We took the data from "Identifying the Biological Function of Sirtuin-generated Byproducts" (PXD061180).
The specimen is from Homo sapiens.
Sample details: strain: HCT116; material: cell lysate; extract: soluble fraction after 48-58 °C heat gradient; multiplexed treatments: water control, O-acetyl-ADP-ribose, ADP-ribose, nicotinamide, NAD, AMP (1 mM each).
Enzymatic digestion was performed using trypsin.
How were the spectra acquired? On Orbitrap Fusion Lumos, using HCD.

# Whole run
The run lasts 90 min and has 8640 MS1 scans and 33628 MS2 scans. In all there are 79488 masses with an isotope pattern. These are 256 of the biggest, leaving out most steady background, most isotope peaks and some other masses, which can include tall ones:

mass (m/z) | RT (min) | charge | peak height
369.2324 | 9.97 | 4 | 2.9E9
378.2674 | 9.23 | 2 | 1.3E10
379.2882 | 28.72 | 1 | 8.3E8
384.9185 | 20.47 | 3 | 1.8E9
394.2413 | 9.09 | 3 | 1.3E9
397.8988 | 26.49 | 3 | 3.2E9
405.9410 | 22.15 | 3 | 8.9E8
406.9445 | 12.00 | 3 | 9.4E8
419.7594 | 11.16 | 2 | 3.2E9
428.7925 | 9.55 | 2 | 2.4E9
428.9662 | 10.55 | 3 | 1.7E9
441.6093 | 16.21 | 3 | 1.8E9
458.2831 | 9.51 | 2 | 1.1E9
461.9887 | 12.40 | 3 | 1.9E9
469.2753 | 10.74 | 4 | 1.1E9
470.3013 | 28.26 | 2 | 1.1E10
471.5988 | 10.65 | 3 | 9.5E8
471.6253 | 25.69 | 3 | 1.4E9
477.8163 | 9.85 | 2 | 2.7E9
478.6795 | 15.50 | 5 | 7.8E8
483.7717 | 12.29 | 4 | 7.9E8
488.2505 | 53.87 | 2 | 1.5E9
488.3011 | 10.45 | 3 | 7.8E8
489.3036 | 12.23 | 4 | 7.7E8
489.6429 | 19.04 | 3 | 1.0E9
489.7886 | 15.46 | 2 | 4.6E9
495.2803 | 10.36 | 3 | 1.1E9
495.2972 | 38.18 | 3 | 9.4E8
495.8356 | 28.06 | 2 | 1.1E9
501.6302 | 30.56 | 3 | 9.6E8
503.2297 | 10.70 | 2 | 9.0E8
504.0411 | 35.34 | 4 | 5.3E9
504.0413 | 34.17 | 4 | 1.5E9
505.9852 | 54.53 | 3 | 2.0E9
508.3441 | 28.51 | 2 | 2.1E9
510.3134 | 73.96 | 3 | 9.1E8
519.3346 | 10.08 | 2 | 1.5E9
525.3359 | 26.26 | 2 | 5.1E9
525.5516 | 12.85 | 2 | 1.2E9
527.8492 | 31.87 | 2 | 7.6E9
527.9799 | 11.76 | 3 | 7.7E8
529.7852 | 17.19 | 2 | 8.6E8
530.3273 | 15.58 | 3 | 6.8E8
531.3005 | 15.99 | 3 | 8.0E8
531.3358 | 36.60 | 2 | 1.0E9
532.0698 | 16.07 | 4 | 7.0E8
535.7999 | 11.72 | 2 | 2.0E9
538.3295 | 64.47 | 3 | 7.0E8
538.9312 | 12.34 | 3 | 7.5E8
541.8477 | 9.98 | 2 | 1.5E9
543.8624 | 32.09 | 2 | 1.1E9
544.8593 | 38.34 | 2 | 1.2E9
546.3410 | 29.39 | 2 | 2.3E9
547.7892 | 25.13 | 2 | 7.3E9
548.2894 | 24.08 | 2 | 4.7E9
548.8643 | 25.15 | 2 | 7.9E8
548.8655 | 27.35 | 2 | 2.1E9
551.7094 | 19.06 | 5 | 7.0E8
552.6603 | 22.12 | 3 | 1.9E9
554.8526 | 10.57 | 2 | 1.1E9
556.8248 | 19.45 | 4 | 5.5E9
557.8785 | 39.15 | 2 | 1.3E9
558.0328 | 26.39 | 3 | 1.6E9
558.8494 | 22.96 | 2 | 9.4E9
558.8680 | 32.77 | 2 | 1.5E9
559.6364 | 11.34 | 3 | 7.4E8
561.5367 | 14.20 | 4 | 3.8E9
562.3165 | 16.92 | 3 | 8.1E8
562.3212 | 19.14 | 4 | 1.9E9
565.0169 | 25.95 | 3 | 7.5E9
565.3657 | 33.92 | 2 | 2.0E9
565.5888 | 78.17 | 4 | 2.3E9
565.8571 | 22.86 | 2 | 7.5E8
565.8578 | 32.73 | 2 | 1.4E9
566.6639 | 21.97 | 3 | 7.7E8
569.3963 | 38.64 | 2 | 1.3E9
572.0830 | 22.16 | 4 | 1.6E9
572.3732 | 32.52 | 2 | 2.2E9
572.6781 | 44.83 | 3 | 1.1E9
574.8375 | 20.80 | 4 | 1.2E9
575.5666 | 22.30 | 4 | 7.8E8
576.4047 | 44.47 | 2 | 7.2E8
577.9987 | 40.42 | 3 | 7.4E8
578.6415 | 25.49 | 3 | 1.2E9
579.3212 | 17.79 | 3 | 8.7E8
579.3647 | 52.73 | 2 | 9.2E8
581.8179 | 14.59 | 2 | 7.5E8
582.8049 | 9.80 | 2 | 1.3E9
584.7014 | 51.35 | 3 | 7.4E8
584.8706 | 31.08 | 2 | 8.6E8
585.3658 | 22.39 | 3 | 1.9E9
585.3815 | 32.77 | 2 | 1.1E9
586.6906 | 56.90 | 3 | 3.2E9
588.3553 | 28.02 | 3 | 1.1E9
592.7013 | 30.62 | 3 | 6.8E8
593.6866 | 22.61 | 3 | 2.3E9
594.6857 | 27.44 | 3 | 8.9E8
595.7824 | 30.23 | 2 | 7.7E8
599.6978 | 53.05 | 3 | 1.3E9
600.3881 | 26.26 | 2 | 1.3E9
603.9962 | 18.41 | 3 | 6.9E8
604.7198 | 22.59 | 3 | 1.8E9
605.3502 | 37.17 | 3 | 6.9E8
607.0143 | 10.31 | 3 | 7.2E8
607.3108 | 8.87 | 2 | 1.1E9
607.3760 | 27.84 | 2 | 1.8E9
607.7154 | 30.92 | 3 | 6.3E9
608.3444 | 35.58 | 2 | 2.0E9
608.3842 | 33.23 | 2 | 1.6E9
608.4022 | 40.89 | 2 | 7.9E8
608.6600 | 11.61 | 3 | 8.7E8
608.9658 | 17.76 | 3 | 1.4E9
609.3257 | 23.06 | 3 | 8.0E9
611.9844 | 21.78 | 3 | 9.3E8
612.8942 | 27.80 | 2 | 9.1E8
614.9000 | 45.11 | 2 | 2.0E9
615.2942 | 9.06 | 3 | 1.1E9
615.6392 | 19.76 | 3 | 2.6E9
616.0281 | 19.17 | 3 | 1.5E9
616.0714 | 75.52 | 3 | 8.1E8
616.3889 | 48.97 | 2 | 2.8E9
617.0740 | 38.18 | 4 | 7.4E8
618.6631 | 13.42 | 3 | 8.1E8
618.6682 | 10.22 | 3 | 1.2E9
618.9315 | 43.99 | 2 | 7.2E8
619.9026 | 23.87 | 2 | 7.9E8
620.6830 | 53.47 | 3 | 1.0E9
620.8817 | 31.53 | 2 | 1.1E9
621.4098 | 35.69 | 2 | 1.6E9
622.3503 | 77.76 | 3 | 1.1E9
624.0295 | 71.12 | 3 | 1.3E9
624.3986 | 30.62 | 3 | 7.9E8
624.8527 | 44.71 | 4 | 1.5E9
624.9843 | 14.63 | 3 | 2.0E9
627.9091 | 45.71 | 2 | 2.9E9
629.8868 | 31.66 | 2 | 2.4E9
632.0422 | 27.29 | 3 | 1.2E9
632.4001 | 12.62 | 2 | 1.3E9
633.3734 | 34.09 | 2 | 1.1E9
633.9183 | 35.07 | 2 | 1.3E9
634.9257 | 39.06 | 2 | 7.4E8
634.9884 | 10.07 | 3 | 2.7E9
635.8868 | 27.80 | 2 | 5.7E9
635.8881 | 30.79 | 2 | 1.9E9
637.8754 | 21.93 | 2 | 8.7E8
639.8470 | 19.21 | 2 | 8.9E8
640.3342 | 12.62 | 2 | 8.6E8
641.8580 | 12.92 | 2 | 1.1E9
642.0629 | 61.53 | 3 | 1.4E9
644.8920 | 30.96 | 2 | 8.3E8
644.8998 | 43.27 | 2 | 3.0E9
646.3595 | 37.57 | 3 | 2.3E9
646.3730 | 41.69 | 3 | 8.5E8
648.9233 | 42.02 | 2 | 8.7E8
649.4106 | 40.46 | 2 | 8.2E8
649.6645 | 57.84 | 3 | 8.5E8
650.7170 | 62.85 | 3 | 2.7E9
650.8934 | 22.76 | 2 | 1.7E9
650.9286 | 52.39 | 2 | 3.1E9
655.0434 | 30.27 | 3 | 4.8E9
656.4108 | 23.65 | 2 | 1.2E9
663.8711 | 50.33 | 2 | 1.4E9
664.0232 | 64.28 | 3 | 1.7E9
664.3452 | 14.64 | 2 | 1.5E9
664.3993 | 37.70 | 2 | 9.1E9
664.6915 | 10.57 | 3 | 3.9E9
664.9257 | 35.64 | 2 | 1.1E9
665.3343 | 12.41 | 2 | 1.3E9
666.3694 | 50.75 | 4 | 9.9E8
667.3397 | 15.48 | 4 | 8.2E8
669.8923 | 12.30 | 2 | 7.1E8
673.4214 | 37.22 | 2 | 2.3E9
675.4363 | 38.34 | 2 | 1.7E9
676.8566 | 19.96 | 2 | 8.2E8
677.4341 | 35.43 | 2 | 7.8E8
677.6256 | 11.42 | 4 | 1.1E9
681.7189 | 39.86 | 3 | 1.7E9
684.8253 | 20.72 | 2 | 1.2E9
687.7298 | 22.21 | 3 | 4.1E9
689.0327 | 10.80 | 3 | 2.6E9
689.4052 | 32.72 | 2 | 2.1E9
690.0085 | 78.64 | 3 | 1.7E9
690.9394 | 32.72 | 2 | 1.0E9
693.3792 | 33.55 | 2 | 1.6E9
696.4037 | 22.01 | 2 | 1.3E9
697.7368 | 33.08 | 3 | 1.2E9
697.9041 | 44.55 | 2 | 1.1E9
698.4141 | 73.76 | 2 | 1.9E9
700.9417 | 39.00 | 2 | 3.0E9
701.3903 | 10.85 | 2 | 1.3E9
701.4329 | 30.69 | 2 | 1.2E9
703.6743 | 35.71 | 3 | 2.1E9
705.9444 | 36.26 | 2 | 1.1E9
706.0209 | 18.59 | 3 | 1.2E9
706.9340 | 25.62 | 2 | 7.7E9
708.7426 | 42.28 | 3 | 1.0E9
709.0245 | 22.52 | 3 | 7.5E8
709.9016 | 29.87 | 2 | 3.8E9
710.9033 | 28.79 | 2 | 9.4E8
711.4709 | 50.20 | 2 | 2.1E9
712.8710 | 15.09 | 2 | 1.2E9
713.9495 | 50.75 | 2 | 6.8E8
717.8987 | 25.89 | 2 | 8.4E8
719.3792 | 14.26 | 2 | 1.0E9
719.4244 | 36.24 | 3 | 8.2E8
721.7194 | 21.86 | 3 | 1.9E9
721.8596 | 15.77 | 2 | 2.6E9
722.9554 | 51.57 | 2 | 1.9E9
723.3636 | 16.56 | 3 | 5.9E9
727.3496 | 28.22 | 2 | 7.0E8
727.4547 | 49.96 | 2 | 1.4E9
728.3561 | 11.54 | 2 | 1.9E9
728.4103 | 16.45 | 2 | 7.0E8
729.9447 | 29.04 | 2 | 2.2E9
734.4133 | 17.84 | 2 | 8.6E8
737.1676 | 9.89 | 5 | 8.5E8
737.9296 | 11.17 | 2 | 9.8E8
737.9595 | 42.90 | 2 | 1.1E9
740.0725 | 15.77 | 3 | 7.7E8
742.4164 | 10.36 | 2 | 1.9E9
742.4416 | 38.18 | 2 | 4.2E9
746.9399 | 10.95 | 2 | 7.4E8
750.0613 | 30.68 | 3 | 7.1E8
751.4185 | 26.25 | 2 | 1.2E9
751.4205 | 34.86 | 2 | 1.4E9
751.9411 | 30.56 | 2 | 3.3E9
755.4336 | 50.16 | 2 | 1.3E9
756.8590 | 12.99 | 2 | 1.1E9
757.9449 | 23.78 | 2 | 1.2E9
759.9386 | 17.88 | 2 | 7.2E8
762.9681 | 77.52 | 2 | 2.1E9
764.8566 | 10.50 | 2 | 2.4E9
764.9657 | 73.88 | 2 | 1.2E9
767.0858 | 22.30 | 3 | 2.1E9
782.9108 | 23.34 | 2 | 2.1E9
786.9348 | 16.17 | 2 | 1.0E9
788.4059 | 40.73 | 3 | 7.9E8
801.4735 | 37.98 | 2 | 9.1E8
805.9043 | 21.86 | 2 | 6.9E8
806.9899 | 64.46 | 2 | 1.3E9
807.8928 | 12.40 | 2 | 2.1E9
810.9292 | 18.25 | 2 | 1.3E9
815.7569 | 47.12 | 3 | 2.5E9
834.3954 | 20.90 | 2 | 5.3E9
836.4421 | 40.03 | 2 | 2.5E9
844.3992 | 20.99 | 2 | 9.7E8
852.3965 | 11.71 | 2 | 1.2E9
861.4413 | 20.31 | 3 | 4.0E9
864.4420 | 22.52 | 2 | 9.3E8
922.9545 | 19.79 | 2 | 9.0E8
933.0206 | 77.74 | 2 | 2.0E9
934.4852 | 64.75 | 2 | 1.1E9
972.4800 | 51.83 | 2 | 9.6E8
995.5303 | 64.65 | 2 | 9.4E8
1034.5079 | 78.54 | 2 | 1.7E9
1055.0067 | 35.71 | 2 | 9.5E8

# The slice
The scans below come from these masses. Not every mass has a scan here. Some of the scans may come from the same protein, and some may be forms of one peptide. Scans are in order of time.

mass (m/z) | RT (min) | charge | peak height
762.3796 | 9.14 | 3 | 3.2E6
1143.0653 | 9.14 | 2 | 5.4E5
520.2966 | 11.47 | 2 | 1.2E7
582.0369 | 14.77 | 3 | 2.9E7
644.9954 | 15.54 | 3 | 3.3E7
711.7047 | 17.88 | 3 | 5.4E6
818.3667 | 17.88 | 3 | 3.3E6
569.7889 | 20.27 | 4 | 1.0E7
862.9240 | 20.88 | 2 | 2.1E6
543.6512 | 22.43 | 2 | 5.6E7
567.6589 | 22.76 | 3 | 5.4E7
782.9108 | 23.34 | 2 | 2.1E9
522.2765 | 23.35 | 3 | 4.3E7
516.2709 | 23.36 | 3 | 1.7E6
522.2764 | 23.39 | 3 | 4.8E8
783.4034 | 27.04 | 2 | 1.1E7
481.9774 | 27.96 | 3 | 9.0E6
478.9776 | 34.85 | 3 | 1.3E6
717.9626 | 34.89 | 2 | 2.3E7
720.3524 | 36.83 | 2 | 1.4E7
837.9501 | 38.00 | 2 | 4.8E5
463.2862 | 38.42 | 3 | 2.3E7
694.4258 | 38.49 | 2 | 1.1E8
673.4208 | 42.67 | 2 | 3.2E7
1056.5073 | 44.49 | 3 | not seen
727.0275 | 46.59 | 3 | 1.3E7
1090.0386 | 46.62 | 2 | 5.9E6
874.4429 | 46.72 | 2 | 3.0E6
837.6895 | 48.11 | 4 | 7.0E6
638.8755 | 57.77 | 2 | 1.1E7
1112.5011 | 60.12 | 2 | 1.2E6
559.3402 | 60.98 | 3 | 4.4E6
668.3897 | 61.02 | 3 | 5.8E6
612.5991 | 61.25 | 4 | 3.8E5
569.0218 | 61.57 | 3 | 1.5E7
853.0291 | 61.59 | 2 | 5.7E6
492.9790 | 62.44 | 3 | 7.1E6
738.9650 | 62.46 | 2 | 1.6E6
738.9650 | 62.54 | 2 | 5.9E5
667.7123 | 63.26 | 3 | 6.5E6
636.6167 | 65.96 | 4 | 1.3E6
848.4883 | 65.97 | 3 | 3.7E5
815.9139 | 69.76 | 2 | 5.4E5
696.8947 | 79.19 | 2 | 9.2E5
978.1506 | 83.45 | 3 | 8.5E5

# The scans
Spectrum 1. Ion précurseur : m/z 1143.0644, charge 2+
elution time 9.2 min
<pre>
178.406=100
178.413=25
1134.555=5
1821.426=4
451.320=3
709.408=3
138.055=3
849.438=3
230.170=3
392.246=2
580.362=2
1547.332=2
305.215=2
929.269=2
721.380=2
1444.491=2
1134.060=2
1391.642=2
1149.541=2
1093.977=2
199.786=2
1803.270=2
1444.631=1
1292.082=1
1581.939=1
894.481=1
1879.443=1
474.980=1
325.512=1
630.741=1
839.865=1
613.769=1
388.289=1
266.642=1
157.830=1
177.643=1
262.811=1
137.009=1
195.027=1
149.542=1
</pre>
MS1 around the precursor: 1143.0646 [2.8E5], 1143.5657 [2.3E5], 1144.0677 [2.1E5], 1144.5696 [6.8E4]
Putative IDs:
1. (tmtpro)-SAGGSGGAGGGEQNGQEEK(tmtpro) [very likely]
Source protein: Mothers against decapentaplegic homolog 2 (SMAD2, Q15796)
Fragment annotation:
305.22,cleaved tag
392.25,b1
451.32,y1
580.36,y2
709.41,y3
721.38,b6
849.44,b8
894.48,y5
1134.06,precursor-H2O++
1134.56,precursor-NH3++
1149.54,b12
1391.64,b14

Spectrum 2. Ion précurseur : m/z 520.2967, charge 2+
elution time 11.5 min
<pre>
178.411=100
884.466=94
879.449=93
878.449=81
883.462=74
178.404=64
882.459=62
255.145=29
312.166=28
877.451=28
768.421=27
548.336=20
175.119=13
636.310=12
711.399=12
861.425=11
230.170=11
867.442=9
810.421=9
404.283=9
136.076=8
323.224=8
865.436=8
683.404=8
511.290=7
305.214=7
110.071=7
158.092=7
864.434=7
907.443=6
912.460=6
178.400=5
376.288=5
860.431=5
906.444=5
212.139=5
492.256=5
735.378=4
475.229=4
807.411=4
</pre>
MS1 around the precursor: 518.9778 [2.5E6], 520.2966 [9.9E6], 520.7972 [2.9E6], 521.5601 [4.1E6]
Putative IDs:
1. (tmtpro)-VGSYGPR [near certain]
Source protein: Rho GDP-dissociation inhibitor 1 (ARHGDIA, P52565) (or a close relative)
Fragment annotation:
136.08,immonium Y
158.09,y1-NH3
175.12,y1
255.15,y2-NH3
305.21,cleaved tag
312.17,y3-NH3
376.29,a1
404.28,b1
475.23,y4-NH3
492.26,y4
511.29,precursor-H2O++
548.34,b3
636.31,y6
683.40,a4
711.40,b4
768.42,b5

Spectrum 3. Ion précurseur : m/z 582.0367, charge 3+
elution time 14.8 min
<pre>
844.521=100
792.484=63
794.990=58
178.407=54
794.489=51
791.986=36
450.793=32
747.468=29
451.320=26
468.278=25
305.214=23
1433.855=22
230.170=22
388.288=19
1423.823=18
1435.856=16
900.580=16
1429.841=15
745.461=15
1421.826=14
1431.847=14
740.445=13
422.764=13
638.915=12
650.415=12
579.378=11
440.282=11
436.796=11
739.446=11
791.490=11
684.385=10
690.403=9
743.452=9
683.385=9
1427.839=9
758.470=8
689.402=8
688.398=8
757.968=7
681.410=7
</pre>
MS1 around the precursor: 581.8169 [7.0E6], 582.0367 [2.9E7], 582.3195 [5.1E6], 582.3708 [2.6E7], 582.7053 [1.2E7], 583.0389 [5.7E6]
Putative IDs:
1. (tmtpro)-YK(tmtpro)PPAQK(tmtpro) [near certain]
Source protein: Rho GDP-dissociation inhibitor 1 (ARHGDIA, P52565)
Fragment annotation:
305.21,cleaved tag
422.76,y5++
440.28,a1
450.79,b2++
451.32,y1
468.28,b1
579.38,y2
638.92,y6++
650.42,y3
747.47,y4
844.52,y5
900.58,b2

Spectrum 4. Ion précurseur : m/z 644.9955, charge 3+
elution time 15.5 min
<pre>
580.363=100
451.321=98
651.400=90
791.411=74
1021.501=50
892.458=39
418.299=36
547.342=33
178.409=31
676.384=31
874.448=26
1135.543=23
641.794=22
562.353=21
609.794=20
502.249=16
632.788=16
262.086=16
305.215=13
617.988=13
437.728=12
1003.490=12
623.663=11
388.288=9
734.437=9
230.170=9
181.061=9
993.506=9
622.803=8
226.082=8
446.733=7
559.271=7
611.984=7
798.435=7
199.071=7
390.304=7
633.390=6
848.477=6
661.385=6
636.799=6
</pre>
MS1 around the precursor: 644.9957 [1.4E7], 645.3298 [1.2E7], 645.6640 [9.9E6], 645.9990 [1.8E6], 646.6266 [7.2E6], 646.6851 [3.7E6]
Putative IDs:
1. (tmtpro)-IEEDTENM(ox)AEK(tmtpro) [near certain]
Source protein: Vacuolar protein sorting-associated protein 37B (VPS37B, Q9H9H4)
Fragment annotation:
262.09,int(NM(ox))
305.22,cleaved tag
390.30,a1
418.30,b1
451.32,y1
547.34,b2
562.35,y2-H2O
580.36,y2
623.66,precursor-CH4SO+++
633.39,y3-H2O
651.40,y3
676.38,b3
734.44,y4-CH4SO
791.41,b4
798.44,y4
848.48,y5-CH4SO
874.45,b5-H2O
892.46,b5
993.51,a6
1003.49,b6-H2O
1021.50,b6
1135.54,b7

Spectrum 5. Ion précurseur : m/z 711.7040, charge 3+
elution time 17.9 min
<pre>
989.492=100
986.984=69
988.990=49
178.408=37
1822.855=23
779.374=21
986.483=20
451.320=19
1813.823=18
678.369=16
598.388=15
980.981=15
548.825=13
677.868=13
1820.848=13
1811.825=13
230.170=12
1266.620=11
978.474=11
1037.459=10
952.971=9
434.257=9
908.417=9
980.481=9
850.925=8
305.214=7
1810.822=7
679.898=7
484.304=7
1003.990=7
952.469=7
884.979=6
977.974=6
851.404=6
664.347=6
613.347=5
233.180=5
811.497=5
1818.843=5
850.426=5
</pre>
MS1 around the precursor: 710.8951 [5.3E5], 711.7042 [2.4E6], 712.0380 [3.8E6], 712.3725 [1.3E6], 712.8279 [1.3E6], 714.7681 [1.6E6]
Putative IDs:
1. (tmtpro)-ETEDEEERNVFK(tmtpro) [near certain]
Source protein: Translational activator of cytochrome c oxidase 1 (TACO1, Q9BSH4)
Fragment annotation:
305.21,cleaved tag
434.26,b1
451.32,y1
484.30,y5++
548.83,y6++
598.39,y2
613.35,y7++
664.35,b3
677.87,y8++
678.37,y8++ iso1
779.37,b4
811.50,y4
850.43,y11++
850.93,y11++ iso1
908.42,b5
1037.46,b6

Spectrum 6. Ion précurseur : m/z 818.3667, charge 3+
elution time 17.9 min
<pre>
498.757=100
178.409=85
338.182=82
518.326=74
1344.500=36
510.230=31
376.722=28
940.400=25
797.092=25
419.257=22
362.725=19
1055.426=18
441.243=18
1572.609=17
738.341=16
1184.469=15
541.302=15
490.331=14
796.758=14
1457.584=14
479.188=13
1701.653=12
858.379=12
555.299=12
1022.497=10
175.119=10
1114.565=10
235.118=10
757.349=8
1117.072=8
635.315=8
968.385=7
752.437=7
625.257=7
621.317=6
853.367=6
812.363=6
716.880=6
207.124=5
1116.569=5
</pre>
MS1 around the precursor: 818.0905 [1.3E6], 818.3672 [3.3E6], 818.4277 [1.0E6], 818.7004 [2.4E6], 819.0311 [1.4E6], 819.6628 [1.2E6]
Putative IDs:
1. (tmtpro)-NVPHEDIC(cam)EDSDIDGDYR [near certain]
Source protein: Importin subunit alpha-3 (KPNA4, O00629)
Fragment annotation:
175.12,y1
207.12,int(PH-CO)
235.12,int(PH)
338.18,y2
376.72,b4++
419.26,b1
441.24,b5++
479.19,int(PHED)
490.33,a2
498.76,b6++
510.23,y4
518.33,b2
555.30,b7++
625.26,y5
635.32,b8++
738.34,y6
752.44,b4
757.35,b10++
812.36,precursor-H2O+++
853.37,y7
858.38,b12++
940.40,y8
968.39,y16++
1055.43,y9
1184.47,y10
1344.50,y11
1457.58,y12
1572.61,y13
1701.65,y14

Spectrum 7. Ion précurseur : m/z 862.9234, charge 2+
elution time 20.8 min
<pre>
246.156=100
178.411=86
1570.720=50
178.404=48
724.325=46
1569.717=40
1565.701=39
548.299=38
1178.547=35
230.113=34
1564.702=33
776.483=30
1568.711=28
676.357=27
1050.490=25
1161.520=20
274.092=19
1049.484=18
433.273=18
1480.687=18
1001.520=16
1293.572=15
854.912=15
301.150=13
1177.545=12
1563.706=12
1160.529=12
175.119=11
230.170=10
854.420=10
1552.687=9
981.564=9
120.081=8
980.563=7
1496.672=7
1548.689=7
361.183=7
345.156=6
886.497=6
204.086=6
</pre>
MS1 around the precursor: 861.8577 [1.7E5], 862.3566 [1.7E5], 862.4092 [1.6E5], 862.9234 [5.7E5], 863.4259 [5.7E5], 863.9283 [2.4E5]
Putative IDs:
1. (tmtpro)-QDQPIDFSEDAR [near certain]
Source protein: Large ribosomal subunit protein mL38 (MRPL38, Q96DV4)
Fragment annotation:
120.08,immonium F
175.12,y1
246.16,y2
361.18,y3
433.27,b1
548.30,b2
676.36,b3
724.33,y6
886.50,b5
1001.52,b6
1049.48,y9
1160.53,y10-NH3
1177.55,y10

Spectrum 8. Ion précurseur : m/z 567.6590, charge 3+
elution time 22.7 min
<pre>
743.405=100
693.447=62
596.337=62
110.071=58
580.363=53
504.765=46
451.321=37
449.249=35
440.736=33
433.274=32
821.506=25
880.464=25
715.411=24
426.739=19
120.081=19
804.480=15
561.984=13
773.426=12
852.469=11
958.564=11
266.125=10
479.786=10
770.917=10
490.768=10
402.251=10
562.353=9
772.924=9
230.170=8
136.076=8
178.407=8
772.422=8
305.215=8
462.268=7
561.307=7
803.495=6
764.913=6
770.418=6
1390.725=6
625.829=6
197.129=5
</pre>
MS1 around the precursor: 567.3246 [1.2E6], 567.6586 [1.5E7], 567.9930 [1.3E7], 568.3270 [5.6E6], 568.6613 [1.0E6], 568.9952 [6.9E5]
Putative IDs:
1. (tmtpro)-QYFHQLEK(tmtpro) [near certain]
Source protein: Leucine-rich PPR motif-containing protein, mitochondrial (LRPPRC, P42704)
Fragment annotation:
110.07,immonium H
120.08,immonium F
136.08,immonium Y
266.13,int(HQ)
305.22,cleaved tag
402.25,y4-H2O++
433.27,b1
440.74,b4++
451.32,y1
479.79,y5++
504.77,b5++
561.31,b6++
561.98,precursor-NH3+++
562.35,y2-H2O
580.36,y2
596.34,b2
625.83,b7++
693.45,y3
715.41,a3
743.41,b3
803.50,y4-H2O
804.48,y4-NH3
821.51,y4
852.47,a4
880.46,b4
958.56,y5

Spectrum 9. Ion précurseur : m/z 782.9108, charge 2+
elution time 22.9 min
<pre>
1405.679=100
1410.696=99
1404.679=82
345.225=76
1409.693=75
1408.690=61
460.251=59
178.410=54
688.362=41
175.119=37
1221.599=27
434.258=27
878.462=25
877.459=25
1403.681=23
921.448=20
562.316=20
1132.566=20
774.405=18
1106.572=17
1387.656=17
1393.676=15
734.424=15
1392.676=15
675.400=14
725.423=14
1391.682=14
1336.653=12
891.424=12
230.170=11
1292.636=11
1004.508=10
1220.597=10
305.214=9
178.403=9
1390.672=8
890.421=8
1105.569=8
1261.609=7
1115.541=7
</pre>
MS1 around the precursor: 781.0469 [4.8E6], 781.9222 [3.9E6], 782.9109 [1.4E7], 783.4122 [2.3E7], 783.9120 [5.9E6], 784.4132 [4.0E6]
Putative IDs:
1. (tmtpro)-EQISDIDDAVR [near certain]
Source protein: Activated RNA polymerase II transcriptional coactivator p15 (SUB1, P53999)
Fragment annotation:
175.12,y1
305.21,cleaved tag
345.23,y3
434.26,b1
460.25,y4
562.32,b2
675.40,b3
688.36,y6
774.41,precursor-NH3++
877.46,b5
878.46,b5 iso1
890.42,y8
1105.57,b7
1220.60,b8

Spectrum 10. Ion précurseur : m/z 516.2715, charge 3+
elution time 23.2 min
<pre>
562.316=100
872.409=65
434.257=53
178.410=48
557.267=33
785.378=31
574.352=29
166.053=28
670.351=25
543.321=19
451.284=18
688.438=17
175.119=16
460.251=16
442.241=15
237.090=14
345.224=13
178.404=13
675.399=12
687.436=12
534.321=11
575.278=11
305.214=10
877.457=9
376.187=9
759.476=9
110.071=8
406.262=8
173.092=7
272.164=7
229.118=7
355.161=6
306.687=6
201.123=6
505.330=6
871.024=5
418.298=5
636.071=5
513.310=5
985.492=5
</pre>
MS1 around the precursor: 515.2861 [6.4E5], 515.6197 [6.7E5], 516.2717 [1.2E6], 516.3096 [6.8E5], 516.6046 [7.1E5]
Relative to scan 9, this peptide measures about 18.01 Da lighter. The peaks in common include scan 9's b1, b2, b3, b5, y1, y3 and y4. Shifted by that mass: that scan's y6 to 670.35, y8 to 872.41.
Putative IDs:
1. (tmtpro)-EQISDID(-h2o)DAVR [toss-up]
2. (tmtpro)-EQISDIDD(-h2o)AVR [long shot]
The doubt is over which residue is modified.
Source protein: Activated RNA polymerase II transcriptional coactivator p15 (SUB1, P53999)
Fragment annotation, taking the likeliest candidate:
175.12,y1
201.12,int(IS)
229.12,int(DI)
305.21,cleaved tag
345.22,y3
406.26,a1
434.26,b1
442.24,y4-H2O
460.25,y4
534.32,a2
557.27,y5
562.32,b2
670.35,y6
675.40,b3
785.38,y7
872.41,y8
877.46,b5
985.49,y9

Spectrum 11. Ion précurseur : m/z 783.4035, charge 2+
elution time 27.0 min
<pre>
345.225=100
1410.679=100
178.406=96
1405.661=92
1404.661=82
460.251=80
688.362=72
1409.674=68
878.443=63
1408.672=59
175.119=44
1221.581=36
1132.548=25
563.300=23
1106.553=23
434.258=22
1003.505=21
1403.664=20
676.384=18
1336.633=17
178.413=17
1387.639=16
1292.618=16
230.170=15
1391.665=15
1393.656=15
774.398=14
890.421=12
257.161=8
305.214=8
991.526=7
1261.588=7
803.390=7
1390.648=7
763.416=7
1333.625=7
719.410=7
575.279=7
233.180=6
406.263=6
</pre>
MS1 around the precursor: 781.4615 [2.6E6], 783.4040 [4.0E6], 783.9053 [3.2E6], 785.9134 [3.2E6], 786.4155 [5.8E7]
Relative to scan 9, this peptide measures about 0.99 Da heavier. The peaks in common include that scan's b1, y1, y3, y4, y6 and y8. Shifted by that mass: that scan's b2 to 563.30, b3 to 676.38, b5 to 878.44, b7 to 1106.55, b8 to 1221.58.
Putative IDs:
1. (tmtpro)-EQ(deam)ISDIDDAVR [near certain]
Source protein: Activated RNA polymerase II transcriptional coactivator p15 (SUB1, P53999)
Fragment annotation:
175.12,y1
257.16,y2-NH3
305.21,cleaved tag
345.23,y3
406.26,a1
434.26,b1
460.25,y4
563.30,b2
575.28,y5
676.38,b3
688.36,y6
763.42,b4
774.40,precursor-H2O++
803.39,y7
878.44,b5
890.42,y8
991.53,b6
1003.51,y9
1106.55,b7
1132.55,y10
1221.58,b8
1292.62,b9

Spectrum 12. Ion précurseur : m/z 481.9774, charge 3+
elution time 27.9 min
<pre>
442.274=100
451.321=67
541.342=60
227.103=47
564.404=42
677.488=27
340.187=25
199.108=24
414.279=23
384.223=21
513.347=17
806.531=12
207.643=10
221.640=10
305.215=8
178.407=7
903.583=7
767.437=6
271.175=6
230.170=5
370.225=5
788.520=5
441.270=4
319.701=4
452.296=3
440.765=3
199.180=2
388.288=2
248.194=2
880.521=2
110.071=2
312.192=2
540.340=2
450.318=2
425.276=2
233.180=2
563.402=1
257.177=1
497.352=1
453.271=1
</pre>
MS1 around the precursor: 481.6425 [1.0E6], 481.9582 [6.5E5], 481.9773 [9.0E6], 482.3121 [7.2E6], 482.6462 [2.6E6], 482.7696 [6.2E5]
Putative IDs:
1. (tmtpro)-HVPELIK(tmtpro) [near certain]
Source protein: Leucine-rich PPR motif-containing protein, mitochondrial (LRPPRC, P42704)
Fragment annotation:
110.07,immonium H
199.11,int(PE-CO)
221.64,b1++
227.10,int(PE)
271.18,b2++
305.22,cleaved tag
319.70,b3++
340.19,int(PEL)
384.22,b4++
414.28,a1
440.77,b5++
442.27,b1
451.32,y1
452.30,y5++
453.27,int(PELI)
513.35,a2
541.34,b2
564.40,y2
677.49,y3
767.44,b4
788.52,y4-H2O
806.53,y4
880.52,b5
903.58,y5

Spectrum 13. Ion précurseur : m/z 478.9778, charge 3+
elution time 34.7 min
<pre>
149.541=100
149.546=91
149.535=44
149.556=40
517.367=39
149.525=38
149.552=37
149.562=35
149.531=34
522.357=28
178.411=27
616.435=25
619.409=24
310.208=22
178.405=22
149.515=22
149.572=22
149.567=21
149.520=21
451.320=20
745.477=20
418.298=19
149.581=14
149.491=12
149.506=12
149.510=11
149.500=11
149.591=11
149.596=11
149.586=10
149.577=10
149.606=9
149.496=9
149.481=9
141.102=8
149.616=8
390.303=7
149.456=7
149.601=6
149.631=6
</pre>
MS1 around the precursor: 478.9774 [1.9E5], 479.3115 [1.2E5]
Putative IDs:
1. (tmtpro)-IVVEAPAK(tmtpro) [near certain]
Source protein: Origin recognition complex subunit 6 (ORC6, Q9Y5N6)
Fragment annotation:
310.21,y3++
390.30,a1
418.30,b1
451.32,y1
517.37,b2
522.36,y2
616.44,b3
619.41,y3
745.48,b4

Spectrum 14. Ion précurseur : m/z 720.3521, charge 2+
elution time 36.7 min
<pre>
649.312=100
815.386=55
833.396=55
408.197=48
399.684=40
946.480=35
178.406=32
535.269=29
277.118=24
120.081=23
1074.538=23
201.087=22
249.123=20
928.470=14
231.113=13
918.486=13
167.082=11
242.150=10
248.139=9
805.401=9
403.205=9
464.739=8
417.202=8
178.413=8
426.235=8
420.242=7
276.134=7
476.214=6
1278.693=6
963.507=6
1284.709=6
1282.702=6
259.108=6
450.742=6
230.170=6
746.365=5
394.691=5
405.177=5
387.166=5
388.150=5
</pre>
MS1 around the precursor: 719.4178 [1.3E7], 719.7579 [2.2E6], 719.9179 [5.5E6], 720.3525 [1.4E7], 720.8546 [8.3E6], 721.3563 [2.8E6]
Putative IDs:
1. (tmtpro)-DDNPSLQFEA [near certain]
Source protein: Importin subunit alpha-3 (KPNA4, O00629) (or a close relative)
Fragment annotation:
120.08,immonium F
201.09,y2-H2O
242.15,int(LQ)
248.14,int(QF-CO)
249.12,int(FE-CO)
259.11,int(FE-H2O)
276.13,int(QF)
277.12,int(FE)
387.17,int(QFE-H2O)
405.18,int(QFE)
420.24,b1
426.24,int(PSLQ)
476.21,y4-H2O
535.27,b2
649.31,b3
746.37,b4
805.40,a5
815.39,b5-H2O
833.40,b5
918.49,a6
928.47,b6-H2O
946.48,b6
1074.54,b7

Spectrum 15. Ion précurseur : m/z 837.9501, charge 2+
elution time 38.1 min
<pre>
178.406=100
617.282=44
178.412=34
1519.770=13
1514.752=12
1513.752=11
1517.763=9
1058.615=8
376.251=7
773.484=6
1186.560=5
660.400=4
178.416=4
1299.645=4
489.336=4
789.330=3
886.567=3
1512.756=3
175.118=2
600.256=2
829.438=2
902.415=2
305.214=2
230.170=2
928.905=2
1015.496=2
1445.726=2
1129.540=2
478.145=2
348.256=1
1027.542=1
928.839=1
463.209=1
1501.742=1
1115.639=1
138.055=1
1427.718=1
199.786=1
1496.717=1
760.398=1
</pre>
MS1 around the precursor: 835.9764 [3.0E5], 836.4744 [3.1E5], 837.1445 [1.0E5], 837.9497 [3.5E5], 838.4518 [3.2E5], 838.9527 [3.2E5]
Putative IDs:
1. (tmtpro)-ALGNIIGDGPQC(cam)R [near certain]
Source protein: Importin subunit alpha-3 (KPNA4, O00629) (or a close relative)
Fragment annotation:
175.12,y1
305.21,cleaved tag
348.26,a1
376.25,b1
463.21,y3
489.34,b2
600.26,y5-NH3
617.28,y5
660.40,b4
773.48,b5
789.33,y7
829.44,precursor-NH3++
886.57,b6
902.42,y8
1015.50,y9
1058.62,b8
1115.64,b9
1129.54,y10
1186.56,y11
1299.65,y12

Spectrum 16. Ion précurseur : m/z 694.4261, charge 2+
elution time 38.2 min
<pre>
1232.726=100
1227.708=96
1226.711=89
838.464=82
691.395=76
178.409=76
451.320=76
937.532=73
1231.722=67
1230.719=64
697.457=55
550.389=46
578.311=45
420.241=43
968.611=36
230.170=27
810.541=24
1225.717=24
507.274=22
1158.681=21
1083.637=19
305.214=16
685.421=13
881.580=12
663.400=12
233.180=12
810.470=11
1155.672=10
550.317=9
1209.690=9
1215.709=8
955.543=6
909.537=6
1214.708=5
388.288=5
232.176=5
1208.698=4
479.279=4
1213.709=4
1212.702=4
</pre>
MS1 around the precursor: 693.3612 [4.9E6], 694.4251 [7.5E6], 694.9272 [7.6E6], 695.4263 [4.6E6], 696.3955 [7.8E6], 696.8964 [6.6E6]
Putative IDs:
1. (tmtpro)-DSALFVK(tmtpro) [near certain]
Source protein: Cdc42 effector protein 4 (CDC42EP4, Q9H3Q1)
Fragment annotation:
305.21,cleaved tag
420.24,b1
451.32,y1
479.28,a2
507.27,b2
550.32,a3
550.39,y2
578.31,b3
663.40,a4
685.42,precursor-H2O++
691.40,b4
697.46,y3
810.47,a5
810.54,y4
838.46,b5
881.58,y5
909.54,a6
937.53,b6
968.61,y6

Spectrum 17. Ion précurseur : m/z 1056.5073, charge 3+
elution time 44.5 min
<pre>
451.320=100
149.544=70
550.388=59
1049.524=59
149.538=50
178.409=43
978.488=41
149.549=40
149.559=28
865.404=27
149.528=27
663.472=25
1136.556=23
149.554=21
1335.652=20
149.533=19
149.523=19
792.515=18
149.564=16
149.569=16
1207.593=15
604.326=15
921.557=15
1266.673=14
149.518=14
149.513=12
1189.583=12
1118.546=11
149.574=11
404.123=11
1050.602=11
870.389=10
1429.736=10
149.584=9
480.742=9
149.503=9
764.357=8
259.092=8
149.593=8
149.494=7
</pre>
Putative IDs:
1. (tmtpro)-PSDC(cam)TLASAQC(cam)NEYSEEEELVK(tmtpro) [near certain]
Source protein: ATP-dependent RNA helicase DHX30 (DHX30, Q7L2E3)
Fragment annotation:
259.09,int(EE)
404.12,int(C(cam)NE)
451.32,y1
550.39,y2
604.33,b3
663.47,y3
764.36,b4
792.52,y4
865.40,b5
921.56,y5
978.49,b6
1049.52,b7
1050.60,y6
1118.55,b8-H2O
1136.56,b8
1189.58,b9-H2O
1207.59,b9
1266.67,y8
1335.65,b10
1429.74,y9

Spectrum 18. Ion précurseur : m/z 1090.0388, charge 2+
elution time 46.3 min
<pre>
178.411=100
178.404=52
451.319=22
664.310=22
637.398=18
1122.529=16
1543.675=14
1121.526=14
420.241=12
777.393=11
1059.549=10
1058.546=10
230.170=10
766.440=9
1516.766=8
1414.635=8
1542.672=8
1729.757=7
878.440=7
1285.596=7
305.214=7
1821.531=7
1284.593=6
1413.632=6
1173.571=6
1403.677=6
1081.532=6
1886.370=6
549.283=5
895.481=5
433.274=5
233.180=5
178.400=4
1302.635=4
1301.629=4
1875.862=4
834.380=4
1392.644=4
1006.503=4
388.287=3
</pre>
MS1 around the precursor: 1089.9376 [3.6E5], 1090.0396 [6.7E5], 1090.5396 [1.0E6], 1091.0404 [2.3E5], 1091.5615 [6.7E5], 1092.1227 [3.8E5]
Putative IDs:
1. (tmtpro)-DEDLTQDYEEWK(tmtpro) [near certain]
Source protein: Origin recognition complex subunit 6 (ORC6, Q9Y5N6)
Fragment annotation:
305.21,cleaved tag
420.24,b1
451.32,y1
549.28,b2
637.40,y2
664.31,b3
766.44,y3
777.39,b4
878.44,b5
895.48,y4
1006.50,b6
1058.55,y5
1059.55,y5 iso1
1081.53,precursor-NH3++
1121.53,b7
1122.53,b7 iso1
1173.57,y6
1284.59,b8
1285.60,b8 iso1
1301.63,y7
1302.64,y7 iso1
1413.63,b9
1414.64,b9 iso1
1542.67,b10
1543.68,b10 iso1

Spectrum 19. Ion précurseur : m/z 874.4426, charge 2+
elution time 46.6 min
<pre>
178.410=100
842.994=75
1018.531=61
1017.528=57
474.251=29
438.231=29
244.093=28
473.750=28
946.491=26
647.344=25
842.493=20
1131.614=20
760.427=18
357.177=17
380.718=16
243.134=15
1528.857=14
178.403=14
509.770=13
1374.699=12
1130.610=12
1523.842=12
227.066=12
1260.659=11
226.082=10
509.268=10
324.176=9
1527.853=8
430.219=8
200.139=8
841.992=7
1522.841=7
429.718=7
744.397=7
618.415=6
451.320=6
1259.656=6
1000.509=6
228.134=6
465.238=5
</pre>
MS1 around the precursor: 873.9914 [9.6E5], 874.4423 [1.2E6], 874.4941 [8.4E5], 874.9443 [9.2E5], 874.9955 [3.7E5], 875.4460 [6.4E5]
Putative IDs:
1. (tmtpro)-NNNIDAAIENIEN [near certain]
Source protein: Leucine-rich PPR motif-containing protein, mitochondrial (LRPPRC, P42704)
Fragment annotation:
244.09,y2-H2O
357.18,y3-H2O
647.34,b3
760.43,b4
946.49,b6
1000.51,b7-NH3
1017.53,b7
1018.53,b7 iso1
1130.61,b8
1259.66,b9

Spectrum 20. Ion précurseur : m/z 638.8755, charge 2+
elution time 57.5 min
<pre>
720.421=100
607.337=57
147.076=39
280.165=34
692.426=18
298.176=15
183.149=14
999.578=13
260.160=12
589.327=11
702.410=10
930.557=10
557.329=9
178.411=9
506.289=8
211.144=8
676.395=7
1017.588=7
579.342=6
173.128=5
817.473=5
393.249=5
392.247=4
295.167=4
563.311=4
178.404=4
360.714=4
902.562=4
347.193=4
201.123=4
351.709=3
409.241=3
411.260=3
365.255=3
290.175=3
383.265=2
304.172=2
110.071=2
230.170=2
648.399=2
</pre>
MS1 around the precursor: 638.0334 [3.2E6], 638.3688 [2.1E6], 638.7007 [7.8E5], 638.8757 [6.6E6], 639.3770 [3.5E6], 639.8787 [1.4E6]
Putative IDs:
1. (tmtpro)-SNTLPISLQ [near certain]
Source protein: Leucine-rich PPR motif-containing protein, mitochondrial (LRPPRC, P42704)
Fragment annotation:
147.08,y1
173.13,int(IS-CO)
183.15,int(LP-CO)
201.12,int(IS)
211.14,int(LP)
260.16,y2
280.17,int(PIS-H2O)
298.18,int(PIS)
347.19,y3
392.25,b1
411.26,int(LPIS)
506.29,b2
557.33,y5
579.34,a3
589.33,b3-H2O
607.34,b3
692.43,a4
702.41,b4-H2O
720.42,b4
817.47,b5
902.56,a6
930.56,b6
999.58,b7-H2O
1017.59,b7

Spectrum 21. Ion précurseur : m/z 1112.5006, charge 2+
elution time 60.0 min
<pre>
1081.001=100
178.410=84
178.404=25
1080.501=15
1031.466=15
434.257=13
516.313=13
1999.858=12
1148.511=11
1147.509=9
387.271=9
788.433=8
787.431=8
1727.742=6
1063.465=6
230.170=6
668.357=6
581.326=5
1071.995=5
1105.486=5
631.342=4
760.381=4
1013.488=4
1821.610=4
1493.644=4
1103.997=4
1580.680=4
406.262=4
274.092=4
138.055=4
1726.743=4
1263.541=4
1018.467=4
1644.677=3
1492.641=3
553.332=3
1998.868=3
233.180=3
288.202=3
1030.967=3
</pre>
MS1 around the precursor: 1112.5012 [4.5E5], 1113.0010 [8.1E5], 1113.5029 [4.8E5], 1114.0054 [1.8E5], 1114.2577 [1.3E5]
Putative IDs:
1. (tmtpro)-EFSFM(ox)DEEEEDEIRV [near certain]
Source protein: Cdc42 effector protein 4 (CDC42EP4, Q9H3Q1)
Fragment annotation:
387.27,y3
406.26,a1
434.26,b1
516.31,y4
553.33,a2
581.33,b2
631.34,y5
668.36,b3
760.38,y6
1013.49,b6-CH4SO
1018.47,y8
1080.50,precursor-CH4SO++
1147.51,y9
1148.51,y9 iso1
1492.64,y12-CH4SO
1493.64,y12-CH4SO iso1
1644.68,b11-CH4SO
1726.74,y14-CH4SO
1727.74,y14-CH4SO iso1

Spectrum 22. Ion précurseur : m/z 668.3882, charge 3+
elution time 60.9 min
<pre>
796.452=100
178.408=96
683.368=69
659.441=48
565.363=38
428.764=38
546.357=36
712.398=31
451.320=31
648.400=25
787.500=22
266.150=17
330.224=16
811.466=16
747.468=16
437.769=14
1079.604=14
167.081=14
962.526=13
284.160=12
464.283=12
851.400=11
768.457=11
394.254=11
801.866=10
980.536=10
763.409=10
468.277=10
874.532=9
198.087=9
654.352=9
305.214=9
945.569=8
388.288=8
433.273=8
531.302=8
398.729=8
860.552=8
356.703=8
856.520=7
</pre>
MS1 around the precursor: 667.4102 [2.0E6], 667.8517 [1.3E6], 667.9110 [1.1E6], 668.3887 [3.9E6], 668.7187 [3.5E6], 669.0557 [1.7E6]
Putative IDs:
1. (tmtpro)-YSQIPSVLVM(ox)NK(tmtpro) [near certain]
Source protein: GTPase Era, mitochondrial (ERAL1, O75616)
Fragment annotation:
266.15,int(PSV-H2O)
284.16,int(PSV)
305.21,cleaved tag
356.70,y3++
451.32,y1
468.28,b1
565.36,y2
648.40,y3-CH4SO
683.37,b3
712.40,y3
747.47,y4-CH4SO
768.46,a4
796.45,b4
811.47,y4
860.55,y5-CH4SO
962.53,b6-H2O
980.54,b6
1079.60,b7

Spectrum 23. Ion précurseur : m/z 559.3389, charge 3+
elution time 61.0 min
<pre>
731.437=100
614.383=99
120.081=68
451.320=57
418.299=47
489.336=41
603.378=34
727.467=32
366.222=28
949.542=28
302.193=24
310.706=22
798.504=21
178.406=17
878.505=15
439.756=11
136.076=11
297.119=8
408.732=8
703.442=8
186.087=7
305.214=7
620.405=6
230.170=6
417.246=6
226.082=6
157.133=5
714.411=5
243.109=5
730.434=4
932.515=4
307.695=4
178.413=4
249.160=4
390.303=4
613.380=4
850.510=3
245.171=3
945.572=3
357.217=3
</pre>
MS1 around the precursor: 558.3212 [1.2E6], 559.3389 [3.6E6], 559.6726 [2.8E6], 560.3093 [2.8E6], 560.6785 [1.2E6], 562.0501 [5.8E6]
Putative IDs:
1. (tmtpro)-LANQFAIYK(tmtpro) [near certain]
Source protein: Leucine-rich PPR motif-containing protein, mitochondrial (LRPPRC, P42704)
Fragment annotation:
120.08,immonium F
136.08,immonium Y
186.09,int(AN)
243.11,int(NQ)
305.21,cleaved tag
307.70,y2++
390.30,a1
418.30,b1
451.32,y1
489.34,b2
603.38,b3
614.38,y2
703.44,a4
714.41,b4-NH3
727.47,y3
731.44,b4
798.50,y4
850.51,a5
878.51,b5
932.52,b6-NH3
945.57,y5
949.54,b6

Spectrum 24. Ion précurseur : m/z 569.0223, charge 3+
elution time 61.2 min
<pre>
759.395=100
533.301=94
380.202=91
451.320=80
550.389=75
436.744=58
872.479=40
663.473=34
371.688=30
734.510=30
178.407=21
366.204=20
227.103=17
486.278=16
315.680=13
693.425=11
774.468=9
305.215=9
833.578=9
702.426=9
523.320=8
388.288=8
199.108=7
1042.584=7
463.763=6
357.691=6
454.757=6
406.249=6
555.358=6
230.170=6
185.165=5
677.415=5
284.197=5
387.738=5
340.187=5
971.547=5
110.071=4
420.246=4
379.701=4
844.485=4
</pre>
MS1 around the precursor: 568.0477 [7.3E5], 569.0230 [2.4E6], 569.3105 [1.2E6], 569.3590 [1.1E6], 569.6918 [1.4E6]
Putative IDs:
1. (tmtpro)-GGNPELVALVK(tmtpro) [near certain]
Source protein: Geranylgeranyl pyrophosphate synthase (GGPS1, O95749)
Fragment annotation:
199.11,int(PE-CO)
227.10,int(PE)
284.20,int(LVA)
305.22,cleaved tag
340.19,int(PEL)
451.32,y1
533.30,b3
550.39,y2
663.47,y3
734.51,y4
759.40,b5
833.58,y5
844.49,a6
872.48,b6
971.55,b7
1042.58,b8

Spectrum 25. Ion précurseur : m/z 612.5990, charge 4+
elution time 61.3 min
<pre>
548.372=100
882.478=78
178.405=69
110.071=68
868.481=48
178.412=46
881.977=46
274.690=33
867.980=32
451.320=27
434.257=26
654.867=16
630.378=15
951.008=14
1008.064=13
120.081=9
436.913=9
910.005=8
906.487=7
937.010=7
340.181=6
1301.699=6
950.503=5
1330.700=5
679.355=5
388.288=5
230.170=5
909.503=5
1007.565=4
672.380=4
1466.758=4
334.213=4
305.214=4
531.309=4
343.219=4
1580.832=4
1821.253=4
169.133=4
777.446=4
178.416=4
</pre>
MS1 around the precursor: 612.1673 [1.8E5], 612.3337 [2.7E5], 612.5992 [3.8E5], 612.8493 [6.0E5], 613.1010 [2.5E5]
Putative IDs:
1. (tmtpro)-EPVFEFVRPPPYHPK(tmtpro) [near certain]
Source protein: Large ribosomal subunit protein mL38 (MRPL38, Q96DV4)
Fragment annotation:
110.07,immonium H
120.08,immonium F
274.69,y2++
305.21,cleaved tag
343.22,y3++
434.26,b1
451.32,y1
531.31,b2
548.37,y2
630.38,b3
654.87,b8++
777.45,b4
881.98,b12++
882.48,b12++ iso1
906.49,b5
909.50,y12++
910.01,y12++ iso1
950.50,b13++
1007.57,y14++

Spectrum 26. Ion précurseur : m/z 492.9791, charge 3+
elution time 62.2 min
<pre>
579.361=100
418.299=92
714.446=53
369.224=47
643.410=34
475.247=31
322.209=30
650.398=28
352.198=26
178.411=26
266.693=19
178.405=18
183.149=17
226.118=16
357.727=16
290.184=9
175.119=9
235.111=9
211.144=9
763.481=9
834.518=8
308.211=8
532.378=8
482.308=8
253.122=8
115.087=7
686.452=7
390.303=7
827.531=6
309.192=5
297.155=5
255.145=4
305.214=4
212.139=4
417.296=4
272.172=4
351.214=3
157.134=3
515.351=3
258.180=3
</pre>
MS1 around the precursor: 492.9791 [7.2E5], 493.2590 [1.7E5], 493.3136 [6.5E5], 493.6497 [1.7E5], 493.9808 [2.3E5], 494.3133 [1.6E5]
Putative IDs:
1. (tmtpro)-LPQALAPLPPR [near certain]
Source protein: Vacuolar protein sorting-associated protein 37B (VPS37B, Q9H9H4)
Fragment annotation:
175.12,y1
183.15,int(PL-CO)
211.14,int(PL)
226.12,int(PQ)
255.15,y2-NH3
272.17,y2
290.18,y5++
297.16,int(PQA)
305.21,cleaved tag
351.21,y3-H2O
352.20,y3-NH3
369.22,y3
390.30,a1
418.30,b1
482.31,y4
515.35,b2
579.36,y5
643.41,b3
650.40,y6
686.45,a4
714.45,b4
763.48,y7
827.53,b5
834.52,y8

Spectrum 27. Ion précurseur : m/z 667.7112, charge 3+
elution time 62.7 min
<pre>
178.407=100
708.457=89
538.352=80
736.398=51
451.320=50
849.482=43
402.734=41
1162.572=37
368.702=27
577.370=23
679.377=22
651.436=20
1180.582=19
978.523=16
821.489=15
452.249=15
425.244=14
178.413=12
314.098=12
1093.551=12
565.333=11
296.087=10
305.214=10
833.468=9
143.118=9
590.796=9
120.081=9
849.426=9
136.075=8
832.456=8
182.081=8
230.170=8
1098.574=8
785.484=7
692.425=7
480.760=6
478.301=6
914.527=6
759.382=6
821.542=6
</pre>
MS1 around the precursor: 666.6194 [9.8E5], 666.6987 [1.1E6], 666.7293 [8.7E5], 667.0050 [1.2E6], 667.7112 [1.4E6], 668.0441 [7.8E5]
Putative IDs:
1. (tmtpro)-M(ox)LNGLEDSIGLSK(tmtpro) [near certain]
Source protein: Leucine-rich PPR motif-containing protein, mitochondrial (LRPPRC, P42704)
Fragment annotation:
305.21,cleaved tag
451.32,y1
452.25,b1
538.35,y2
565.33,b2
651.44,y3
679.38,b3
708.46,y4
736.40,b4
785.48,b5-CH4SO
821.49,a5
821.54,y5
832.46,b5-NH3
849.48,b5
914.53,b6-CH4SO
978.52,b6
1093.55,b7
1162.57,b8-H2O
1180.58,b8

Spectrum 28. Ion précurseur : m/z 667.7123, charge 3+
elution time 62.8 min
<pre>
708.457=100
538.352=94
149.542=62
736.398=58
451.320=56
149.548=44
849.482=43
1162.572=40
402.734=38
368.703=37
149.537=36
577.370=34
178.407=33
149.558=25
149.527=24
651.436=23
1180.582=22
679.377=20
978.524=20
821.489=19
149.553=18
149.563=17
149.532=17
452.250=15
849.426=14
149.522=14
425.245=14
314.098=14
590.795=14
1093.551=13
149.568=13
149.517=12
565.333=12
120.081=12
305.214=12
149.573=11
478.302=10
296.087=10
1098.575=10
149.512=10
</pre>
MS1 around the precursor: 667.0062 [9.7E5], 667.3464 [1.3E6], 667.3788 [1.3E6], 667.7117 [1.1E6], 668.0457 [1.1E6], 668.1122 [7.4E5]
The same precursor as scan 27 and at about the same time. The peaks in common include scan 27's b5, b6, b7, b8, y1, y2, y3 and y4.
Putative IDs:
1. (tmtpro)-M(ox)LNGLEDSIGLSK(tmtpro) [near certain]
Source protein: Leucine-rich PPR motif-containing protein, mitochondrial (LRPPRC, P42704)
Fragment annotation:
305.21,cleaved tag
451.32,y1
452.25,b1
538.35,y2
565.33,b2
651.44,y3
679.38,b3
708.46,y4
736.40,b4
821.49,a5
849.48,b5
978.52,b6
1093.55,b7
1162.57,b8-H2O
1180.58,b8

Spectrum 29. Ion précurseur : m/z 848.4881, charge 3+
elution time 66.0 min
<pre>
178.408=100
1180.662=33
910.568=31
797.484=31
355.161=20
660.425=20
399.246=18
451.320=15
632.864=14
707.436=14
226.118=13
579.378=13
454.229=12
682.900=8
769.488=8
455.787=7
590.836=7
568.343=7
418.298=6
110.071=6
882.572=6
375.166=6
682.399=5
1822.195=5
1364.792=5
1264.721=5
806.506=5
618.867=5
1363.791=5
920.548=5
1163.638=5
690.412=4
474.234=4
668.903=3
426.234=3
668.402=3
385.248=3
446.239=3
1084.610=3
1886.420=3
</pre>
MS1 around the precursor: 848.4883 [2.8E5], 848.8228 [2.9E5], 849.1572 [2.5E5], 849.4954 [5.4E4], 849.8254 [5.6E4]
Putative IDs:
1. (tmtpro)-LLEHLPQEVPYNVQQK(tmtpro) [near certain]
Source protein: GTPase Era, mitochondrial (ERAL1, O75616)
Fragment annotation:
110.07,immonium H
226.12,int(PQ)
355.16,int(PQE)
375.17,int(PYN)
399.25,b4++
418.30,b1
451.32,y1
454.23,int(PQEV)
455.79,b5++
474.23,int(VPYN)
568.34,b7++
579.38,y2
590.84,y7++
632.86,b8++
660.43,b3
682.40,b9++
682.90,b9++ iso1
690.41,y3-NH3
707.44,y3
769.49,a4
797.48,b4
806.51,y4
882.57,a5
910.57,b5
920.55,y5
1163.64,y7-NH3
1180.66,y7
1264.72,b8
1363.79,b9
1364.79,b9 iso1

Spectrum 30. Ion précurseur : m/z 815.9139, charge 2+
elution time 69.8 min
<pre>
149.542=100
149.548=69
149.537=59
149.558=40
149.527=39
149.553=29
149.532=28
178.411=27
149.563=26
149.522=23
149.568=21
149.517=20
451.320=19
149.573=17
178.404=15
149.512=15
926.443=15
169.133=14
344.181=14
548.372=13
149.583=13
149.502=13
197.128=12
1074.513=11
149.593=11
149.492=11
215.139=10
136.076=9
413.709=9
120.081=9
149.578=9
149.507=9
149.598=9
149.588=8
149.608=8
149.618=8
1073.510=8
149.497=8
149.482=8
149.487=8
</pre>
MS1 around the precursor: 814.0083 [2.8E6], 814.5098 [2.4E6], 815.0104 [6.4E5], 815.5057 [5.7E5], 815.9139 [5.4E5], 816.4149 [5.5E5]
Putative IDs:
1. (tmtpro)-AEEYEFLTPVE [toss-up]
Source protein: Rho GDP-dissociation inhibitor 1 (ARHGDIA, P52565), if the peptide is right
Fragment annotation:
120.08,immonium F
136.08,immonium Y
344.18,y3
926.44,b5
1073.51,b6

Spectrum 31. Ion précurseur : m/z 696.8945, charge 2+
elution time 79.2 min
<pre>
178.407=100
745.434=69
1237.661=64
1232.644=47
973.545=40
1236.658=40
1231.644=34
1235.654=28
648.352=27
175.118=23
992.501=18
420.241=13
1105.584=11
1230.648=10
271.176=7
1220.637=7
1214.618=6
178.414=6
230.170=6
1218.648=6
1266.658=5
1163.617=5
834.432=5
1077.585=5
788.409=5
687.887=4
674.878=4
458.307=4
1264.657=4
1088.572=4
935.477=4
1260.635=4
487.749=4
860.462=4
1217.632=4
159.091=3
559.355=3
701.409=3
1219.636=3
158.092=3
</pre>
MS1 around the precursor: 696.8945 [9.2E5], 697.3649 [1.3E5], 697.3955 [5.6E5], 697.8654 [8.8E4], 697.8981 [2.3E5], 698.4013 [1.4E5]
Putative IDs:
1. (tmtpro)-DLDWTGLLR [near certain]
Source protein: Microtubule-associated serine/threonine-protein kinase 1 (MAST1, Q9Y2H9)
Fragment annotation:
158.09,y1-NH3
159.09,immonium W
175.12,y1
271.18,y2-NH3
420.24,b1
458.31,y4
559.36,y5
648.35,b3
687.89,precursor-H2O++
745.43,y6
834.43,b4
860.46,y7
935.48,b5
973.55,y8
992.50,b6
1077.59,a7
1105.58,b7

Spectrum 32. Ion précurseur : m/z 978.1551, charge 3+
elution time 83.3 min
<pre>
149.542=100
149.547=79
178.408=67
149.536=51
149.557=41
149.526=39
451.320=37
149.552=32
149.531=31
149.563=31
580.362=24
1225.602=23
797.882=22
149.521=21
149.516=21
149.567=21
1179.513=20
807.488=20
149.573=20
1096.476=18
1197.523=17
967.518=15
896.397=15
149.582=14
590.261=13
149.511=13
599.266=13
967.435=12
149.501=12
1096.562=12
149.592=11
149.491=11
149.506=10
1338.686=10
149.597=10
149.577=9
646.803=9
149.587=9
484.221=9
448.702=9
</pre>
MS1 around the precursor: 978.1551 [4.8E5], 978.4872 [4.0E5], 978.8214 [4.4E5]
Putative IDs:
1. (tmtpro)-M(ox)AEDEAETIGNLIEEC(cam)GGLEK(tmtpro) [near certain]
Source protein: Importin subunit alpha-3 (KPNA4, O00629)
Fragment annotation:
451.32,y1
580.36,y2
807.49,y5
896.40,b5
967.44,b6
967.52,y6
1096.48,b7
1096.56,y7
1179.51,b8-H2O
1197.52,b8
1225.60,y8
1338.69,y9

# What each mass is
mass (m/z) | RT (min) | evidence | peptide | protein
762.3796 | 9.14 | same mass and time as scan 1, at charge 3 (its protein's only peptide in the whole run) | (tmtpro)-SAGGSGGAGGGEQNGQEEK(tmtpro) | SMAD2 (rests on one peptide)
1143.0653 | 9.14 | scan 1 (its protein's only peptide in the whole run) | (tmtpro)-SAGGSGGAGGGEQNGQEEK(tmtpro) | SMAD2 (rests on one peptide)
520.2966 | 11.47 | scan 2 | (tmtpro)-VGSYGPR | ARHGDIA (or a close relative)
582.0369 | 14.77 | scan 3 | (tmtpro)-YK(tmtpro)PPAQK(tmtpro) | ARHGDIA
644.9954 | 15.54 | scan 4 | (tmtpro)-IEEDTENM(ox)AEK(tmtpro) | VPS37B
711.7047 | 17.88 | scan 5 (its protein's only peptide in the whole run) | (tmtpro)-ETEDEEERNVFK(tmtpro) | TACO1 (rests on one peptide)
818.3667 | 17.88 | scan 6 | (tmtpro)-NVPHEDIC(cam)EDSDIDGDYR | KPNA4
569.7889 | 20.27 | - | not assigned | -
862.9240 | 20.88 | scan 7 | (tmtpro)-QDQPIDFSEDAR | MRPL38
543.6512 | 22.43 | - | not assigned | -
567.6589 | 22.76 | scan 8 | (tmtpro)-QYFHQLEK(tmtpro) | LRPPRC
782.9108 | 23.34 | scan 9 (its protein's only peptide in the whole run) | (tmtpro)-EQISDIDDAVR | SUB1 (rests on one peptide)
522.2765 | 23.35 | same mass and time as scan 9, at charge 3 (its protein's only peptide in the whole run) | (tmtpro)-EQISDIDDAVR | SUB1 (rests on one peptide)
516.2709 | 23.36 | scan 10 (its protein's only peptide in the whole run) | (tmtpro)-EQISDID(-h2o)DAVR (site uncertain) | SUB1 (rests on one peptide)
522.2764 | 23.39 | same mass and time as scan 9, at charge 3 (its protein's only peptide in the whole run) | (tmtpro)-EQISDIDDAVR | SUB1 (rests on one peptide)
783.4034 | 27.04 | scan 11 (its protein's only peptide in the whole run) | (tmtpro)-EQ(deam)ISDIDDAVR | SUB1 (rests on one peptide)
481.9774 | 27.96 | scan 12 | (tmtpro)-HVPELIK(tmtpro) | LRPPRC
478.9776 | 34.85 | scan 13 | (tmtpro)-IVVEAPAK(tmtpro) | ORC6
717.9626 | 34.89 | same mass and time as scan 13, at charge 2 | (tmtpro)-IVVEAPAK(tmtpro) | ORC6
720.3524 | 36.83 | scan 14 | (tmtpro)-DDNPSLQFEA | KPNA4 (or a close relative)
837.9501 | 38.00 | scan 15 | (tmtpro)-ALGNIIGDGPQC(cam)R | KPNA4 (or a close relative)
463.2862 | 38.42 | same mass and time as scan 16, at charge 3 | (tmtpro)-DSALFVK(tmtpro) | CDC42EP4
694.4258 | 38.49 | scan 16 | (tmtpro)-DSALFVK(tmtpro) | CDC42EP4
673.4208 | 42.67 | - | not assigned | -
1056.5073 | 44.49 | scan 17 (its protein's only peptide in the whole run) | (tmtpro)-PSDC(cam)TLASAQC(cam)NEYSEEEELVK(tmtpro) | DHX30 (rests on one peptide)
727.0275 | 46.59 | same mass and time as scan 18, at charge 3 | (tmtpro)-DEDLTQDYEEWK(tmtpro) | ORC6
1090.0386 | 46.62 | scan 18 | (tmtpro)-DEDLTQDYEEWK(tmtpro) | ORC6
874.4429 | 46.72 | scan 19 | (tmtpro)-NNNIDAAIENIEN | LRPPRC
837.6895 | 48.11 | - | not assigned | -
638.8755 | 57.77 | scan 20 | (tmtpro)-SNTLPISLQ | LRPPRC
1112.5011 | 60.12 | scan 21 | (tmtpro)-EFSFM(ox)DEEEEDEIRV | CDC42EP4
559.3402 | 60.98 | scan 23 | (tmtpro)-LANQFAIYK(tmtpro) | LRPPRC
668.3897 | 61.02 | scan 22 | (tmtpro)-YSQIPSVLVM(ox)NK(tmtpro) | ERAL1
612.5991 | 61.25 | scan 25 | (tmtpro)-EPVFEFVRPPPYHPK(tmtpro) | MRPL38
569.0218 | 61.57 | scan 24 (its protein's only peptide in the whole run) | (tmtpro)-GGNPELVALVK(tmtpro) | GGPS1 (rests on one peptide)
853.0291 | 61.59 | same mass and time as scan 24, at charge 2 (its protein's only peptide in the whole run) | (tmtpro)-GGNPELVALVK(tmtpro) | GGPS1 (rests on one peptide)
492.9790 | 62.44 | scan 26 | (tmtpro)-LPQALAPLPPR | VPS37B
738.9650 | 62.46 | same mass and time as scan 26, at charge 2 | (tmtpro)-LPQALAPLPPR | VPS37B
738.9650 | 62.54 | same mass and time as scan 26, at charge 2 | (tmtpro)-LPQALAPLPPR | VPS37B
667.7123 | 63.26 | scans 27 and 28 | (tmtpro)-M(ox)LNGLEDSIGLSK(tmtpro) | LRPPRC
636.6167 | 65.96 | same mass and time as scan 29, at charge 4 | (tmtpro)-LLEHLPQEVPYNVQQK(tmtpro) | ERAL1
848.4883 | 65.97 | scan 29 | (tmtpro)-LLEHLPQEVPYNVQQK(tmtpro) | ERAL1
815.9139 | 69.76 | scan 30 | (tmtpro)-AEEYEFLTPVE (only a guess) | ARHGDIA, if the peptide is right
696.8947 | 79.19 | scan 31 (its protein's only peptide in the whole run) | (tmtpro)-DLDWTGLLR | MAST1 (rests on one peptide)
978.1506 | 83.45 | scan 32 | (tmtpro)-M(ox)AEDEAETIGNLIEEC(cam)GGLEK(tmtpro) | KPNA4

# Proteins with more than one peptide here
- Scans 2 and 3: 2 peptides of Rho GDP-dissociation inhibitor 1 (ARHGDIA, P52565). These scans cover residues 27-33 and 146-152 of its 204 residues. 1 of the peptides could also come from a close relative. Scan 30 may belong here too.
- Scans 4 and 26: 2 peptides of Vacuolar protein sorting-associated protein 37B (VPS37B, Q9H9H4). These scans cover residues 117-127 and 169-179 of its 285 residues.
- Scans 6, 14, 15 and 32: 4 peptides of Importin subunit alpha-3 (KPNA4, O00629). These scans cover residues 50-67, 126-135, 180-192 and 441-461 of its 521 residues. 2 of the peptides could also come from a close relative.
- Scans 7 and 25: 2 peptides of Large ribosomal subunit protein mL38 (MRPL38, Q96DV4). These scans cover residues 275-286 and 339-353 of its 380 residues.
- Scans 8, 12, 19, 20, 23, 27 and 28: 6 peptides of Leucine-rich PPR motif-containing protein, mitochondrial (LRPPRC, P42704). These scans cover residues 530-538, 606-613, 634-640, 1164-1176, 1190-1202 and 1244-1252 of its 1394 residues.
- Scans 13 and 18: 2 peptides of Origin recognition complex subunit 6 (ORC6, Q9Y5N6). These scans cover residues 203-210 and 225-236 of its 252 residues.
- Scans 16 and 21: 2 peptides of Cdc42 effector protein 4 (CDC42EP4, Q9H3Q1). These scans cover residues 108-114 and 342-356 of its 356 residues.
- Scans 22 and 29: 2 peptides of GTPase Era, mitochondrial (ERAL1, O75616). These scans cover residues 226-237 and 356-371 of its 437 residues.